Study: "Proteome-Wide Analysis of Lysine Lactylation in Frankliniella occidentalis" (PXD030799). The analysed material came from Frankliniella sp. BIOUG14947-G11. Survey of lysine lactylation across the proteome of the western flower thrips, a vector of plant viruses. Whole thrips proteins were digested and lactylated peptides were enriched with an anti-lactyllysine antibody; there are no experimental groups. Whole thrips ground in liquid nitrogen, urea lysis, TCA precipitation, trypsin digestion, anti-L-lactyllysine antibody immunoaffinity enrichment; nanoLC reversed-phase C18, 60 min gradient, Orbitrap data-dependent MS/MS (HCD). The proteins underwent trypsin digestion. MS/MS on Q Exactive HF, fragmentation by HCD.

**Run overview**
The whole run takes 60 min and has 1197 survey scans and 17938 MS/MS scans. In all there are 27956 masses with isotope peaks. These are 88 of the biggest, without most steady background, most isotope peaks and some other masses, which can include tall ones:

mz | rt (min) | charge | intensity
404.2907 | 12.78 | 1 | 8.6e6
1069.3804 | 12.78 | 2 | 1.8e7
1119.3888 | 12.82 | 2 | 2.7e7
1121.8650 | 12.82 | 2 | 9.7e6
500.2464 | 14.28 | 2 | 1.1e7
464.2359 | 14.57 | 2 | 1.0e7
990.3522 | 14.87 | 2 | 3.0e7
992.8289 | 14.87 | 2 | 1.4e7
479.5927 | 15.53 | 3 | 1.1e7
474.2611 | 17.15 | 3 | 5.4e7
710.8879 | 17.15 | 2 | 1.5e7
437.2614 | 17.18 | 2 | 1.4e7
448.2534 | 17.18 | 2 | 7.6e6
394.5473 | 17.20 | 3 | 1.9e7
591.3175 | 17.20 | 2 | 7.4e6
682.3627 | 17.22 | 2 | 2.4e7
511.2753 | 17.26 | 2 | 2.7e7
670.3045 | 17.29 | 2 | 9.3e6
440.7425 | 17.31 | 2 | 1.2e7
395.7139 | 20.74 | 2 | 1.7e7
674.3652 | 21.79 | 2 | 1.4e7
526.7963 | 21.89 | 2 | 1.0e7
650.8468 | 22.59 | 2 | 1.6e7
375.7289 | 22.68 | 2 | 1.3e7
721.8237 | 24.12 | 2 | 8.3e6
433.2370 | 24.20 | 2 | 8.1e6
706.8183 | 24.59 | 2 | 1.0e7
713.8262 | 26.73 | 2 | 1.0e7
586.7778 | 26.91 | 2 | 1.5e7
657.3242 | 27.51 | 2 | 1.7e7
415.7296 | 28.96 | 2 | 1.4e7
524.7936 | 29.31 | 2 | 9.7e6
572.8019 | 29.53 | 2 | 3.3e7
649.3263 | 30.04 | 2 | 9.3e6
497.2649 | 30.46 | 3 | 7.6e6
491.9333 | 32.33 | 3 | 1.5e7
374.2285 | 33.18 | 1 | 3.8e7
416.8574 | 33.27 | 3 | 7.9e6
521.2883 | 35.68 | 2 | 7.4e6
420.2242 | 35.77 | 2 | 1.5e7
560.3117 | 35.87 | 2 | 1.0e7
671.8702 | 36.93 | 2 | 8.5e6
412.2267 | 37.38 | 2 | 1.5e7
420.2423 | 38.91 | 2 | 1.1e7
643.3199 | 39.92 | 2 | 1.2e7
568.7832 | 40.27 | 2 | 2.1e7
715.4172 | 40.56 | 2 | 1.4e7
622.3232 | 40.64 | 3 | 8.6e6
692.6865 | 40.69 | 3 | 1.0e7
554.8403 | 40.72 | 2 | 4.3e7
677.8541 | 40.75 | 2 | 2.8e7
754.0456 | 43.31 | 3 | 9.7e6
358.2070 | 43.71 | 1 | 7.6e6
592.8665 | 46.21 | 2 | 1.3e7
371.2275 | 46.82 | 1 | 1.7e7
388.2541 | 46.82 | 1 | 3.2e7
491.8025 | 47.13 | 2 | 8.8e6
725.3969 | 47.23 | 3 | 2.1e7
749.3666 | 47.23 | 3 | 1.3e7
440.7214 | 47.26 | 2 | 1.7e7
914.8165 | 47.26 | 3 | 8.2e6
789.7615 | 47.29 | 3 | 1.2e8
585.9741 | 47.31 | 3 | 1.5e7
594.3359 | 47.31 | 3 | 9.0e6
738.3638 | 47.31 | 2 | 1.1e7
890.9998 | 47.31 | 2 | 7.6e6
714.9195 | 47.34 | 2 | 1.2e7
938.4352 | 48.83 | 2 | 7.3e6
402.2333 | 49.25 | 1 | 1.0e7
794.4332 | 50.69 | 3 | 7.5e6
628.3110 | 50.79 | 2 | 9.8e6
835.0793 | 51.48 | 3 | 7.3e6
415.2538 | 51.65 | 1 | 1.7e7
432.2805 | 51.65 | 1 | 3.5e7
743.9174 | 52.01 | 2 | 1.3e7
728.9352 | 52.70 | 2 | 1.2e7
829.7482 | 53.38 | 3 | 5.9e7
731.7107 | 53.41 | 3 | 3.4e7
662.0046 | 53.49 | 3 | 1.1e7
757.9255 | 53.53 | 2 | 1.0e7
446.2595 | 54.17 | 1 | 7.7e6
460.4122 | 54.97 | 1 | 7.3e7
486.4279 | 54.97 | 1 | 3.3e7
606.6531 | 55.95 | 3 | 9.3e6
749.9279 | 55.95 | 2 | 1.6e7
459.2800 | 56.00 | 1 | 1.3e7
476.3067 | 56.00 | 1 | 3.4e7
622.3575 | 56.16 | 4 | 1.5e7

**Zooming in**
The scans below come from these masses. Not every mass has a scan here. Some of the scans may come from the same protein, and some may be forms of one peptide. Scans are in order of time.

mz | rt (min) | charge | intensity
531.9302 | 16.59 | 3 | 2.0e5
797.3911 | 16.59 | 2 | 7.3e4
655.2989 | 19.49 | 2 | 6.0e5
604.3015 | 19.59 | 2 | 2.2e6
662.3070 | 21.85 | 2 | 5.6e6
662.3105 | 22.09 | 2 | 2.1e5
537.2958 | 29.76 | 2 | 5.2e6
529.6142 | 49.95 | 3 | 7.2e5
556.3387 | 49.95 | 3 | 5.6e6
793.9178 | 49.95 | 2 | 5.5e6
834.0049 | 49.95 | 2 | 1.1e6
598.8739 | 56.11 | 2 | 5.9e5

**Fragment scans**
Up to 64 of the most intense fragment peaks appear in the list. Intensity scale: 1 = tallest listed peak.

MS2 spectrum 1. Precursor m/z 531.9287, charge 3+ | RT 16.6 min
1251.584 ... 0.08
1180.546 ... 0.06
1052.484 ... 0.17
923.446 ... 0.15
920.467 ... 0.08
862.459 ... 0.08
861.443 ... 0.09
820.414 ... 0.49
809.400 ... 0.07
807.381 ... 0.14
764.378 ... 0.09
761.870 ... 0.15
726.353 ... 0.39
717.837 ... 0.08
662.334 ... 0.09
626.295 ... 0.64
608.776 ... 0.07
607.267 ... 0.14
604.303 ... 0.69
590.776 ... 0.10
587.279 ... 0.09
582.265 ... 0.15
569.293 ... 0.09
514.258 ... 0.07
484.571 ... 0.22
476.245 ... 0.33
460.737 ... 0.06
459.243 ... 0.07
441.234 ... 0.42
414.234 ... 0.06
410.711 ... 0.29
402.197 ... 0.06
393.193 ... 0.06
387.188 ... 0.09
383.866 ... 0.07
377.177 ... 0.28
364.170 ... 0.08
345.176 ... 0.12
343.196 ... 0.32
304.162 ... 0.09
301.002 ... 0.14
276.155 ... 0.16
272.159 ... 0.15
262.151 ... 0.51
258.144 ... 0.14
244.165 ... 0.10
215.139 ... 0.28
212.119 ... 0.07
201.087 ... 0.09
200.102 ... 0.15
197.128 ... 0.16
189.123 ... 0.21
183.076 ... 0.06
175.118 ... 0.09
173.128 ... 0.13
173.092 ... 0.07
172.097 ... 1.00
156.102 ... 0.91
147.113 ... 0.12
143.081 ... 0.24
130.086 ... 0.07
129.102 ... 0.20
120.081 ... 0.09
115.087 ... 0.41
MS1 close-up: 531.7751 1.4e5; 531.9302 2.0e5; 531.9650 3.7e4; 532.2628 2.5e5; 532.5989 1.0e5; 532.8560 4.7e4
Assigned peaks: y1 +K = 147.113; y2 +E = 276.155; y5 +EKE = 662.334; y6 +F = 809.400; y7 +N = 923.446; y8 +E = 1052.484; y9 +Q = 1180.546; y9^2 = 590.776; y10 +A = 1251.584; y10^2 = 626.295; y11^2 +K[Lactyl] = 726.353; y11^3 = 484.571; y12^2 +A = 761.870; b2 +AA = 143.081; b3 +K[Lactyl] = 343.196; b4 +A = 414.234; b7^2 +QEN = 393.193; y1-H2O = 129.102; y1-NH3 = 130.086; y2-H2O = 258.144; y3-H2O = 387.188; y9-NH3^2 = 582.265; y11-NH3^2 = 717.837; a2 = 115.087; immonium F = 120.081
ID: AAK[Lactyl]AQENFEKEEK
Probability correct: 0.90
Could also be: none close
From: Myosin heavy chain, muscle isoform X3 (LOC113201709, A0A9C6X1S5, Frankliniella occidentalis)

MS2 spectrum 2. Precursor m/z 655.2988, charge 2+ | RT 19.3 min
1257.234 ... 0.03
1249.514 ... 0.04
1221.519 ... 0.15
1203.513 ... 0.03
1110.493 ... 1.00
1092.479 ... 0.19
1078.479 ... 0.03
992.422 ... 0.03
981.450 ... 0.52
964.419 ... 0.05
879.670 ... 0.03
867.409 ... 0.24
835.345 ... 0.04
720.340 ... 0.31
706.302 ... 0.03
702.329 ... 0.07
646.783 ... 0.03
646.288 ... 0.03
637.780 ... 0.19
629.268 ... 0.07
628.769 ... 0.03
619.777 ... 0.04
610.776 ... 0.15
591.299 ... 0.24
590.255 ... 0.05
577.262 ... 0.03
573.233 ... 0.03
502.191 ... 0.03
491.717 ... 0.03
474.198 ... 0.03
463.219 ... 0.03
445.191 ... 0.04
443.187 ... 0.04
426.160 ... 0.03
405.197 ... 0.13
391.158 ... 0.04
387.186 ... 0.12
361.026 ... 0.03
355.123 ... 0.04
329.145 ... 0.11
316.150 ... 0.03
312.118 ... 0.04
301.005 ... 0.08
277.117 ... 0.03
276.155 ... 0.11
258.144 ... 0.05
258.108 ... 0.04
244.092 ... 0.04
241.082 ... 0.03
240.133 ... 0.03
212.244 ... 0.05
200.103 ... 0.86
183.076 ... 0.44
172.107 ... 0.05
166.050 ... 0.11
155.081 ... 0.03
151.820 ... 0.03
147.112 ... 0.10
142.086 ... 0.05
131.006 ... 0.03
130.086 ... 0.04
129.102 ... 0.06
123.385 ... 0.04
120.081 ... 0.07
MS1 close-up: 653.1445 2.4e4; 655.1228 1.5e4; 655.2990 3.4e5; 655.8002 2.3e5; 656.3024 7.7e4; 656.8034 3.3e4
Compared with scan 1, this peptide measures about 284.18 Da lighter. Recurring here: that scan's y1 and y2. Moved by the same mass, divided by the ion's charge: scan 1's y12^2 to 619.777 (y9^2 here).
Assigned peaks: y1 +K = 147.112; y2 +E = 276.155; y3 +E = 405.197; y4 +K[Carboxymethyl] = 591.299; y5 +E = 720.340; y6 +F = 867.409; y7 +N = 981.450; y8 +E = 1110.493; y9^2 +Q = 619.777; b2 +AQ = 200.103; b3 +E = 329.145; b4 +N = 443.187; b5 +F = 590.255; y1-H2O = 129.102; y1-NH3 = 130.086; y2-H2O = 258.144; y3-H2O = 387.186; y5-H2O = 702.329; y7-NH3 = 964.419; y8-H2O = 1092.479; y9-NH3 = 1221.519; y9-H2O^2 = 610.776; b2-NH3 = 183.076; b3-NH3 = 312.118; b4-NH3 = 426.160; b5-NH3 = 573.233; a2 = 172.107; p-H2O^2 = 646.288; p-NH3^2 = 646.783; internal EN = 244.092; internal QE = 258.108; internal FE = 277.117; internal EK[Carboxymethyl] = 316.150; internal ENF = 391.158; internal EK[Carboxymethyl]E = 445.191; internal FEK[Carboxymethyl] = 463.219; internal NFEK[Carboxymethyl] = 577.262; immonium F = 120.081
ID: AQENFEK[Carboxymethyl]EEK
Probability correct: 0.75
Could also be: none close
From: Myosin heavy chain, muscle isoform X3 (LOC113201709, A0A9C6X1S5, Frankliniella occidentalis), if the peptide is right

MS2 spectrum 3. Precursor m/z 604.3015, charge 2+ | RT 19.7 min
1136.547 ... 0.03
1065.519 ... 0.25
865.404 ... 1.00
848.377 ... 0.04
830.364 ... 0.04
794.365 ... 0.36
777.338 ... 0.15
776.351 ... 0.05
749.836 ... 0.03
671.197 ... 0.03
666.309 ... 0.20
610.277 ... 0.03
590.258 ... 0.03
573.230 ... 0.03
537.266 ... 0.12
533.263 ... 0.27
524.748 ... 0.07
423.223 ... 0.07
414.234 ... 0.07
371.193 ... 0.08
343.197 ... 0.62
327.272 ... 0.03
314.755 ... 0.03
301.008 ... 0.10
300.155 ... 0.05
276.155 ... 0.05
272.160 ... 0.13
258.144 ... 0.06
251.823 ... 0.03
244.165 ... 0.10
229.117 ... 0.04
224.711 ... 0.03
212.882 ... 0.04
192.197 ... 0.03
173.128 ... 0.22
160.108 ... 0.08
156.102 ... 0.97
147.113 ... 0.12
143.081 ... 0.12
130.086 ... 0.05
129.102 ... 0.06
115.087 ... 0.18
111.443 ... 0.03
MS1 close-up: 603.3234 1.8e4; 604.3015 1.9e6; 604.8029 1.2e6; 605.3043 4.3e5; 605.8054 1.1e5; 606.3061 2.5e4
Compared with scan 1, the neutral mass is about 386.18 Da lighter. Recurring here: scan 1's b2, b3, b4, y1 and y2. Moved by the same mass: that scan's y6 to 423.223 (y3 here), y7 to 537.266 (y4 here), y8 to 666.309 (y5 here), y9 to 794.365 (y6 here), y10 to 865.404 (y7 here).
Assigned peaks: y1 +K = 147.113; y2 +E = 276.155; y3 +F = 423.223; y4 +N = 537.266; y5 +E = 666.309; y6 +Q = 794.365; y7 +A = 865.404; y8 +K[Lactyl] = 1065.519; y8^2 = 533.263; y9 +A = 1136.547; b2 +AA = 143.081; b3 +K[Lactyl] = 343.197; b4 +A = 414.234; y1-H2O = 129.102; y1-NH3 = 130.086; y2-H2O = 258.144; y6-H2O = 776.351; y6-NH3 = 777.338; y7-NH3 = 848.377; y8-NH3^2 = 524.748; a2 = 115.087; internal AK[Lactyl]-CO = 244.165; internal AK[Lactyl] = 272.160
ID: AAK[Lactyl]AQENFEK
Probability correct: 0.90
Could also be: none close
From: Myosin heavy chain, muscle isoform X3 (LOC113201709, A0A9C6X1S5, Frankliniella occidentalis)

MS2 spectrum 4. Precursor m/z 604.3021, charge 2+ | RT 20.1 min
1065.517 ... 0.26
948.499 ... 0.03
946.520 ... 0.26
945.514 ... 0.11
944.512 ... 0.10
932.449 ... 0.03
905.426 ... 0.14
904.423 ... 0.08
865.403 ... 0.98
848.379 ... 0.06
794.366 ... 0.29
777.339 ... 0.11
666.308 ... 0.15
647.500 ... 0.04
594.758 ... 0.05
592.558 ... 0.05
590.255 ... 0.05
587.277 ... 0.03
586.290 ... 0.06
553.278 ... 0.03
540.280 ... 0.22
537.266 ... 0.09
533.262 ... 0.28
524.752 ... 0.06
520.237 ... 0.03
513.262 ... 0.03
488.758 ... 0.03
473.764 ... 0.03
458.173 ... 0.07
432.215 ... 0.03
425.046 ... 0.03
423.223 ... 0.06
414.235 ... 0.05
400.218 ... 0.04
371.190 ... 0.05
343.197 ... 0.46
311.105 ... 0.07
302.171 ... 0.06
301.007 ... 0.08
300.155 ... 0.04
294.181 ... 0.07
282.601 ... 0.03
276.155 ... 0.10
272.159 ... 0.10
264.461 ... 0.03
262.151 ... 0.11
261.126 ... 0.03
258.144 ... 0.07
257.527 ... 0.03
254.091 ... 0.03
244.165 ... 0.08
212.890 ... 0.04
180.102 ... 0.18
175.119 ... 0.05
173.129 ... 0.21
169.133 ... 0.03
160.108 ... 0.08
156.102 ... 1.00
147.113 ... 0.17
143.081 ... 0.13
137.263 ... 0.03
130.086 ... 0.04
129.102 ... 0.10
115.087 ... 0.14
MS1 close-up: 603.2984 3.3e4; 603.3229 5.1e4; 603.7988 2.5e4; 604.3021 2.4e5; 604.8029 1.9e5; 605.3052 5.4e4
The same precursor as scan 3 and at about the same time. Shared peaks include that scan's y2, y3, y4, y5, y6, y7, y8 and y8^2.
Assigned peaks: y1 +K = 147.113; y2 +E = 276.155; y3 +F = 423.223; y4 +N = 537.266; y5 +E = 666.308; y6 +Q = 794.366; y7 +A = 865.403; y8 +K[Lactyl] = 1065.517; y8^2 = 533.262; b2 +AA = 143.081; b3 +K[Lactyl] = 343.197; b4 +A = 414.235; b8 = 932.449; y1-H2O = 129.102; y1-NH3 = 130.086; y2-H2O = 258.144; y4-NH3 = 520.237; y6-NH3 = 777.339; y7-NH3 = 848.379; y8-NH3^2 = 524.752; a2 = 115.087; internal AK[Lactyl]-CO = 244.165; internal AK[Lactyl] = 272.159; internal K[Lactyl]AQ = 400.218
ID: AAK[Lactyl]AQENFEK
Probability correct: 0.90
Could also be: none close
From: Myosin heavy chain, muscle isoform X3 (LOC113201709, A0A9C6X1S5, Frankliniella occidentalis)

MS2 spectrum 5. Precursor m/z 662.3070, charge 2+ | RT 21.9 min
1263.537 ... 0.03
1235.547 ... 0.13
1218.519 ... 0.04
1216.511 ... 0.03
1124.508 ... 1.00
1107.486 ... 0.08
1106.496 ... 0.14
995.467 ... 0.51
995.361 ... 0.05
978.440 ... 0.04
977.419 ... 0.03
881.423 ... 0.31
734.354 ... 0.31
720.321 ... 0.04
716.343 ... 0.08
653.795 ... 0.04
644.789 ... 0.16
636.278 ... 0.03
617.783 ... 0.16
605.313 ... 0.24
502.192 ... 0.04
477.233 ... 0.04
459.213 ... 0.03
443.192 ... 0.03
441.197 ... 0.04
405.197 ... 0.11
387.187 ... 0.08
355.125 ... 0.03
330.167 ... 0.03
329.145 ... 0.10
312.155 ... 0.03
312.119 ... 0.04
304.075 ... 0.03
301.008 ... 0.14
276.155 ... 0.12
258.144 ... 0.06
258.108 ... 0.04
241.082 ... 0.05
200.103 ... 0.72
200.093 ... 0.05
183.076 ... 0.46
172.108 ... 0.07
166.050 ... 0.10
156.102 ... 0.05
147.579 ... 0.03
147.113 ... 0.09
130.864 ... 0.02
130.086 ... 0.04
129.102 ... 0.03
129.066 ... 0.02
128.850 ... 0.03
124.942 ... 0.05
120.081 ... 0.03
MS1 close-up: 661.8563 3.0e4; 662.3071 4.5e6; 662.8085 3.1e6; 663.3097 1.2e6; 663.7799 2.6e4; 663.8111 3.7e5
Assigned peaks: y1 +K = 147.113; y2 +E = 276.155; y3 +E = 405.197; y4 +K[Lactyl] = 605.313; y5 +E = 734.354; y6 +F = 881.423; y7 +N = 995.467; y8 +E = 1124.508; b2 +AQ = 200.103; b3 +E = 329.145; b4 +N = 443.192; y1-H2O = 129.102; y1-NH3 = 130.086; y2-H2O = 258.144; y3-H2O = 387.187; y5-H2O = 716.343; y7-NH3 = 978.440; y8-H2O = 1106.496; y8-NH3 = 1107.486; y9-NH3 = 1235.547; y9-H2O^2 = 617.783; b2-NH3 = 183.076; b3-NH3 = 312.119; a2 = 172.108; p-NH3^2 = 653.795; internal QE = 258.108; internal EK[Lactyl]-H2O = 312.155; internal EK[Lactyl] = 330.167; internal FEK[Lactyl] = 477.233; immonium F = 120.081
ID: AQENFEK[Lactyl]EEK
Probability correct: 0.90
Could also be: none close
From: Myosin heavy chain, muscle isoform X3 (LOC113201709, A0A9C6X1S5, Frankliniella occidentalis)

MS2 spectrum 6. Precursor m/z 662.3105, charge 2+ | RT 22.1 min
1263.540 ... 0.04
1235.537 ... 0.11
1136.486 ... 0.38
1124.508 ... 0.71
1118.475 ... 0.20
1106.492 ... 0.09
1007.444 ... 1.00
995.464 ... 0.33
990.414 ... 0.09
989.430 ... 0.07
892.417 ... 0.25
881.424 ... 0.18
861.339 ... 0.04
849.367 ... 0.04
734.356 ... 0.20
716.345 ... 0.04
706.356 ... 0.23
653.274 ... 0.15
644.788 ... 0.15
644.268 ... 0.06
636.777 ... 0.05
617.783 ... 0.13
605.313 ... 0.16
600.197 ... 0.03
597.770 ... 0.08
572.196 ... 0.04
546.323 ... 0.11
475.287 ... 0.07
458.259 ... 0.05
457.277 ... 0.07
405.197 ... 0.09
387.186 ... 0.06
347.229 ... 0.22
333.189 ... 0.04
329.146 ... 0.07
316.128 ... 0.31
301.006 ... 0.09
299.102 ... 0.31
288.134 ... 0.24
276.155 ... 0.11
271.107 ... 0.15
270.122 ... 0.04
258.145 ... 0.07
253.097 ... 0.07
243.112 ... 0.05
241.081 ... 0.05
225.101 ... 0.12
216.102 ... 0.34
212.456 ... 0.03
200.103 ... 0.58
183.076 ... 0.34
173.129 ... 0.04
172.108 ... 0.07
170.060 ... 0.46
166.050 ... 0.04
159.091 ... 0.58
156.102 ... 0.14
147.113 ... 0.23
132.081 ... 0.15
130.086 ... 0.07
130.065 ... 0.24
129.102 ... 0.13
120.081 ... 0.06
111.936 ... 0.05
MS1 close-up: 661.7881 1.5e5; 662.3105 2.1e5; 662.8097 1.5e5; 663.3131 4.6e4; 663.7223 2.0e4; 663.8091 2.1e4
The same precursor as scan 5 and at about the same time. Shared peaks include scan 5's y1, y2, y3, y4, y5, y6, y7 and y8.
Assigned peaks: y1 +K = 147.113; y2 +E = 276.155; y3 +E = 405.197; y4 +K[Lactyl] = 605.313; y5 +E = 734.356; y6 +F = 881.424; y7 +N = 995.464; y8 +E = 1124.508; b2 +AQ = 200.103; b3 +E = 329.146; y1-H2O = 129.102; y1-NH3 = 130.086; y2-H2O = 258.145; y3-H2O = 387.186; y5-H2O = 716.345; y8-H2O = 1106.492; y9-NH3 = 1235.537; y9-H2O^2 = 617.783; b2-NH3 = 183.076; a2 = 172.108; immonium F = 120.081
ID: AQENFEK[Lactyl]EEK
Probability correct: 0.90
Could also be: none close
From: Myosin heavy chain, muscle isoform X3 (LOC113201709, A0A9C6X1S5, Frankliniella occidentalis)

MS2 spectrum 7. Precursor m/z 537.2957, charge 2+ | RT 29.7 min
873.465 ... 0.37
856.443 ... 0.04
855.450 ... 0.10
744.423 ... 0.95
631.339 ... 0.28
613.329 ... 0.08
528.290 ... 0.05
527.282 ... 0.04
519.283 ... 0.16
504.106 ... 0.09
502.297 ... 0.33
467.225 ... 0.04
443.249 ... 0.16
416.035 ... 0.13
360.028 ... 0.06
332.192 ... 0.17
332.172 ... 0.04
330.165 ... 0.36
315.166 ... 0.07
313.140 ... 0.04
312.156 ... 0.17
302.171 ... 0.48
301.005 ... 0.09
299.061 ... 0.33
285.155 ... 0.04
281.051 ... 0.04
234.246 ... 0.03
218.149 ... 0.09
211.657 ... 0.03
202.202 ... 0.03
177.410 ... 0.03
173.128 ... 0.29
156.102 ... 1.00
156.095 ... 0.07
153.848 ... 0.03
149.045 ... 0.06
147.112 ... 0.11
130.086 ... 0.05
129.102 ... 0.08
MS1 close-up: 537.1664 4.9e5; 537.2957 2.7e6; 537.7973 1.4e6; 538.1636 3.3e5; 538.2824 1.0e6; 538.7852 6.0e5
Assigned peaks: y1 +K = 147.112; y2 +A = 218.149; y3 +N = 332.192; y5 +GL = 502.297; y6 +E = 631.339; y7 +L = 744.423; y8 +E = 873.465; b2 +K[Lactyl]E = 330.165; b3 +L = 443.249; b7 = 856.443; y1-H2O = 129.102; y1-NH3 = 130.086; y6-H2O = 613.329; y8-H2O = 855.450; b2-H2O = 312.156; b2-NH3 = 313.140; a1 = 173.128; a2 = 302.171; p-H2O^2 = 528.290; internal GLN = 285.155
ID: K[Lactyl]ELEGLNAK
Probability correct: 0.90
Could also be: none close
From: Myosin heavy chain, muscle isoform X3 (LOC113201709, A0A9C6X1S5, Frankliniella occidentalis)

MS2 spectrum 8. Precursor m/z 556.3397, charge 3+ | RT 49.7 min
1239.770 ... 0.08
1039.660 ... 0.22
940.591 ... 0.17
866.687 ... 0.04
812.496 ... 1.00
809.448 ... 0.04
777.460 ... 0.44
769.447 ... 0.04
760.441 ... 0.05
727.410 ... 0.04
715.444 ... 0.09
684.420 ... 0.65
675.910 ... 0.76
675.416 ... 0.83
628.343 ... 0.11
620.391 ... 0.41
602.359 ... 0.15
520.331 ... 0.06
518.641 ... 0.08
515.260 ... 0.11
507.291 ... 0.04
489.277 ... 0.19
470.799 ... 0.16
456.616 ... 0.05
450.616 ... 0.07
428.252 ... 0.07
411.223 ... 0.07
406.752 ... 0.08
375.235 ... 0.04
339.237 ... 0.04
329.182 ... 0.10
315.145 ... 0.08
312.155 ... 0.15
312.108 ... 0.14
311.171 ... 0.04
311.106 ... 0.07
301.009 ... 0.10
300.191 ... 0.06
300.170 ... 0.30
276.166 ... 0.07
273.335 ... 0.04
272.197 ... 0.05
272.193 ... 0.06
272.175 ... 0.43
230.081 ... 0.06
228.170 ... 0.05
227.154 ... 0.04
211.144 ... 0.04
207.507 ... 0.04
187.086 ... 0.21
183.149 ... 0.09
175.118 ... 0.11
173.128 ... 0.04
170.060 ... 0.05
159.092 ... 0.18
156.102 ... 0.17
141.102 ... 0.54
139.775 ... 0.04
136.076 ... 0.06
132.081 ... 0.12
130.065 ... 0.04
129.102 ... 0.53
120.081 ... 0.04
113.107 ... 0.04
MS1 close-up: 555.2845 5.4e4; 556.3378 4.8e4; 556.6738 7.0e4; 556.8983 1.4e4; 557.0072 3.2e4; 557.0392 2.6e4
Assigned peaks: y1 +R = 175.118; y2 +T = 276.166; y3 +V = 375.235; y4 +N = 489.277; y5 +L = 602.359; y6 +L = 715.444; y7 +P = 812.496; y7^2 = 406.752; y8 +K = 940.591; y8^2 = 470.799; y9 +V = 1039.660; y9^2 = 520.331; y10 +K[Lactyl] = 1239.770; y10^2 = 620.391; y11^2 +Q = 684.420; y11^3 = 456.616; y12^2 +W = 777.460; y12^3 = 518.641; b2 +LW = 300.170; b4 +QK[Lactyl] = 628.343; b5 +V = 727.410; b6^2 +K = 428.252; y11-H2O^2 = 675.416; y11-NH3^2 = 675.910; a2 = 272.175; internal PL-CO = 183.149; internal PL = 211.144; internal VK = 228.170; internal K[Lactyl]V-CO = 272.197; internal K[Lactyl]V = 300.191; internal WQ = 315.145; internal QK[Lactyl] = 329.182; internal KPL = 339.237; internal WQK[Lactyl] = 515.260; immonium W = 159.092
ID: LWQK[Lactyl]VKPLLNVTR
Probability correct: 0.90
Could also be: none close
From: Myosin heavy chain, muscle isoform X3 (LOC113201709, A0A9C6X1S5, Frankliniella occidentalis)

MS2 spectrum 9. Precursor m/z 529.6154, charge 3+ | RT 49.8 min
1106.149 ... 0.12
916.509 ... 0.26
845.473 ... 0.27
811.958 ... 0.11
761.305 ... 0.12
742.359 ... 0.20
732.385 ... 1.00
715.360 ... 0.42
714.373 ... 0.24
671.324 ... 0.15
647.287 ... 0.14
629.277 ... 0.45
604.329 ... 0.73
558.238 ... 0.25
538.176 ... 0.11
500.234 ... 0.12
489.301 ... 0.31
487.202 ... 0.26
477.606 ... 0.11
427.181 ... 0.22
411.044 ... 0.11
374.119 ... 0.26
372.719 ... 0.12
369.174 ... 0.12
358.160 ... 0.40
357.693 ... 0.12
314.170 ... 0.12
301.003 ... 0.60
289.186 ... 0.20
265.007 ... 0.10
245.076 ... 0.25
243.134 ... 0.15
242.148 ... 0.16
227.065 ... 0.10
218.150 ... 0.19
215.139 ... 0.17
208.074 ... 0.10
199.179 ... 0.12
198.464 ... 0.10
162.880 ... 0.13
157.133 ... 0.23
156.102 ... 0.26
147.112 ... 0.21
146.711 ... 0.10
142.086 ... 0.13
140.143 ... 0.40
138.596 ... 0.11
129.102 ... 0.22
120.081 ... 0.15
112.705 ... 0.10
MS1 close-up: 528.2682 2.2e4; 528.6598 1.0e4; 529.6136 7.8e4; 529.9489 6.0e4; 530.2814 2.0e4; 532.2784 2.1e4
Assigned peaks: y1 +K = 147.112; y2 +A = 218.150; y3 +A = 289.186; y4 +K[Lactyl] = 489.301; y5 +D = 604.329; y6 +Q = 732.385; y7 +L = 845.473; y8 +A = 916.509; b2 +IE = 243.134; b3 +D = 358.160; b4 +E = 487.202; b6 +IA = 671.324; b7 +A = 742.359; y1-H2O = 129.102; y6-H2O = 714.373; y6-NH3 = 715.360; y6-H2O^2 = 357.693; a2 = 215.139; internal ED-H2O = 227.065; internal LQ = 242.148; internal ED = 245.076; internal EIA = 314.170; internal EDE = 374.119
ID: IEDEIAALQDK[Lactyl]AAK
Probability correct: 0.90
Could also be: none close
From: Myosin heavy chain, muscle isoform X3 (LOC113201709, A0A9C6X1S5, Frankliniella occidentalis)

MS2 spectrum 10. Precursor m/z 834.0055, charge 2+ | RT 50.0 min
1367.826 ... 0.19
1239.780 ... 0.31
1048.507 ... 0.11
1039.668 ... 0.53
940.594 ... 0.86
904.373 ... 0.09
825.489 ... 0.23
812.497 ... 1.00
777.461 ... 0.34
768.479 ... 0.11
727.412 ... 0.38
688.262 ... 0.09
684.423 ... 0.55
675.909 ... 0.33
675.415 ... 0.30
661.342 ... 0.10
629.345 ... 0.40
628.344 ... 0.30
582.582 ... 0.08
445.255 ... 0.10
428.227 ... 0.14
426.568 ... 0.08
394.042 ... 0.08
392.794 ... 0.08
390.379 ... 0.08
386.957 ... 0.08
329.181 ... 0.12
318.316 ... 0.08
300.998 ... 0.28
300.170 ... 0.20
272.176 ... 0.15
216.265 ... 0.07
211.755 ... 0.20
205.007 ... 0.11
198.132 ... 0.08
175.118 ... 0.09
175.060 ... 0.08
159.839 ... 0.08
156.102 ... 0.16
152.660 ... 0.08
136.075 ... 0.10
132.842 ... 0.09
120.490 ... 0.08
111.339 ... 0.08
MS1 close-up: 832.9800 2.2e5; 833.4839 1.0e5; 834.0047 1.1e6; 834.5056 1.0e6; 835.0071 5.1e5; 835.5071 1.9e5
Same neutral mass as scan 8, at another charge and at about the same time. Recurring here: that scan's b5, y1, y7, y8, y9, y10, y11^2 and y12^2.
Assigned peaks: y1 +R = 175.118; y7 = 812.497; y8 +K = 940.594; y9 +V = 1039.668; y10 +K[Lactyl] = 1239.780; y11 +Q = 1367.826; y11^2 = 684.423; y12^2 +W = 777.461; b2 +LW = 300.170; b3 +Q = 428.227; b4 +K[Lactyl] = 628.344; b5 +V = 727.412; y11-H2O^2 = 675.415; y11-NH3^2 = 675.909; a2 = 272.176; p-NH3^2 = 825.489; internal QK[Lactyl] = 329.181
ID: LWQK[Lactyl]VKPLLNVTR
Probability correct: 0.90
Could also be: none close
From: Myosin heavy chain, muscle isoform X3 (LOC113201709, A0A9C6X1S5, Frankliniella occidentalis)

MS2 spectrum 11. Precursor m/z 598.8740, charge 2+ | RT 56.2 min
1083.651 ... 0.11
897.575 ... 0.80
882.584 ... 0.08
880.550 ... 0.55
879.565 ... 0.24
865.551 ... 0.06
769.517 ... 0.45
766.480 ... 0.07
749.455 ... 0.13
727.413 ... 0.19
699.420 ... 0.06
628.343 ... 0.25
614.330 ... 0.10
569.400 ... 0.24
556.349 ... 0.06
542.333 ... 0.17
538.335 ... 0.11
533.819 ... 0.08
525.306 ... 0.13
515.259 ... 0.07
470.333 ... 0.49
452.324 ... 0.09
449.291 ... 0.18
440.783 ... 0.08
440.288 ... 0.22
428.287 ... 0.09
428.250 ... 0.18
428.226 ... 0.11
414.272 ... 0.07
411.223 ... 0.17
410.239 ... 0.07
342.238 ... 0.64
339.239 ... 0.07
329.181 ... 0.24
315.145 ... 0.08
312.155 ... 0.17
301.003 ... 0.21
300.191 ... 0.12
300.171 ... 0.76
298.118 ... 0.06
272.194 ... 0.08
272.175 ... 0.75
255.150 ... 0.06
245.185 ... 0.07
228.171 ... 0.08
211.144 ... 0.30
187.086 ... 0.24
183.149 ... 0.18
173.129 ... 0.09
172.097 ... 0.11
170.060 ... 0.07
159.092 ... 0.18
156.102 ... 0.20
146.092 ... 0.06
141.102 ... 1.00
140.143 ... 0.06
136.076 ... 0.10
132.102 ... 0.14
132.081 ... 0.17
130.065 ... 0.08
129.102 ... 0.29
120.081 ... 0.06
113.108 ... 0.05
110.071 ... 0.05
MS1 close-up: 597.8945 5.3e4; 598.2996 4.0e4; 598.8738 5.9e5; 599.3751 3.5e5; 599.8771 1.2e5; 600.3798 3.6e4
Relative to scan 10, this peptide measures about 470.26 Da lighter. The peaks in common include scan 10's b2, b3, b4 and b5. Moved by the same mass: that scan's y7 to 342.238 (y3 here), y8 to 470.333 (y4 here), y9 to 569.400 (y5 here), y10 to 769.517 (y6 here), y11 to 897.575 (y7 here).
Assigned peaks: y1 +L = 132.102; y2 +L = 245.185; y3 +P = 342.238; y4 +K = 470.333; y5 +V = 569.400; y6 +K[Lactyl] = 769.517; y7 +Q = 897.575; y7^2 = 449.291; y8 +W = 1083.651; y8^2 = 542.333; b2 +LW = 300.171; b3 +Q = 428.226; b4 +K[Lactyl] = 628.343; b5 +V = 727.413; y4-H2O = 452.324; y7-NH3 = 880.550; y7-NH3^2 = 440.783; y8-NH3^2 = 533.819; a2 = 272.175; a5 = 699.420; internal PL-CO = 183.149; internal PL = 211.144; internal VK = 228.171; internal K[Lactyl]V-CO = 272.194; internal K[Lactyl]V = 300.191; internal WQ = 315.145; internal QK[Lactyl] = 329.181; internal KPL = 339.239; internal QK[Lactyl]V = 428.250; internal K[Lactyl]VK = 428.287; internal WQK[Lactyl] = 515.259; internal WQK[Lactyl]V = 614.330; immonium W = 159.092
ID: LWQK[Lactyl]VKPLL
Probability correct: 0.90
Could also be: none close
From: Myosin heavy chain, muscle isoform X3 (LOC113201709, A0A9C6X1S5, Frankliniella occidentalis)

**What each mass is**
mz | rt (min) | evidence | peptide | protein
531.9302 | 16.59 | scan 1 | AAK[Lactyl]AQENFEKEEK | Myosin heavy chain, muscle isoform X3 (A0A9C6X1S5)
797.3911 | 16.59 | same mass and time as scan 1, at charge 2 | AAK[Lactyl]AQENFEKEEK | Myosin heavy chain, muscle isoform X3 (A0A9C6X1S5)
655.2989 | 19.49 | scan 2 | AQENFEK[Carboxymethyl]EEK (uncertain) | Myosin heavy chain, muscle isoform X3 (A0A9C6X1S5), if the peptide is right
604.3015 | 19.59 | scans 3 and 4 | AAK[Lactyl]AQENFEK | Myosin heavy chain, muscle isoform X3 (A0A9C6X1S5)
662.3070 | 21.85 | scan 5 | AQENFEK[Lactyl]EEK | Myosin heavy chain, muscle isoform X3 (A0A9C6X1S5)
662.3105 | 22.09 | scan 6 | AQENFEK[Lactyl]EEK | Myosin heavy chain, muscle isoform X3 (A0A9C6X1S5)
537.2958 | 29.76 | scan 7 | K[Lactyl]ELEGLNAK | Myosin heavy chain, muscle isoform X3 (A0A9C6X1S5)
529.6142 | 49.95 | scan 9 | IEDEIAALQDK[Lactyl]AAK | Myosin heavy chain, muscle isoform X3 (A0A9C6X1S5)
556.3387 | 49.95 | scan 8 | LWQK[Lactyl]VKPLLNVTR | Myosin heavy chain, muscle isoform X3 (A0A9C6X1S5)
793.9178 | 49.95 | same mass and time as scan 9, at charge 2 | IEDEIAALQDK[Lactyl]AAK | Myosin heavy chain, muscle isoform X3 (A0A9C6X1S5)
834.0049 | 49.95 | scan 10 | LWQK[Lactyl]VKPLLNVTR | Myosin heavy chain, muscle isoform X3 (A0A9C6X1S5)
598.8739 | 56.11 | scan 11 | LWQK[Lactyl]VKPLL | Myosin heavy chain, muscle isoform X3 (A0A9C6X1S5)

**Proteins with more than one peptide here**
- Scans 1, 3, 4, 5, 6, 7, 8, 9, 10 and 11: 7 peptides of Myosin heavy chain, muscle isoform X3 (LOC113201709, A0A9C6X1S5, Frankliniella occidentalis). These scans cover residues 838-874 and 877-885 of its 1968 residues. Scan 2 may belong here too.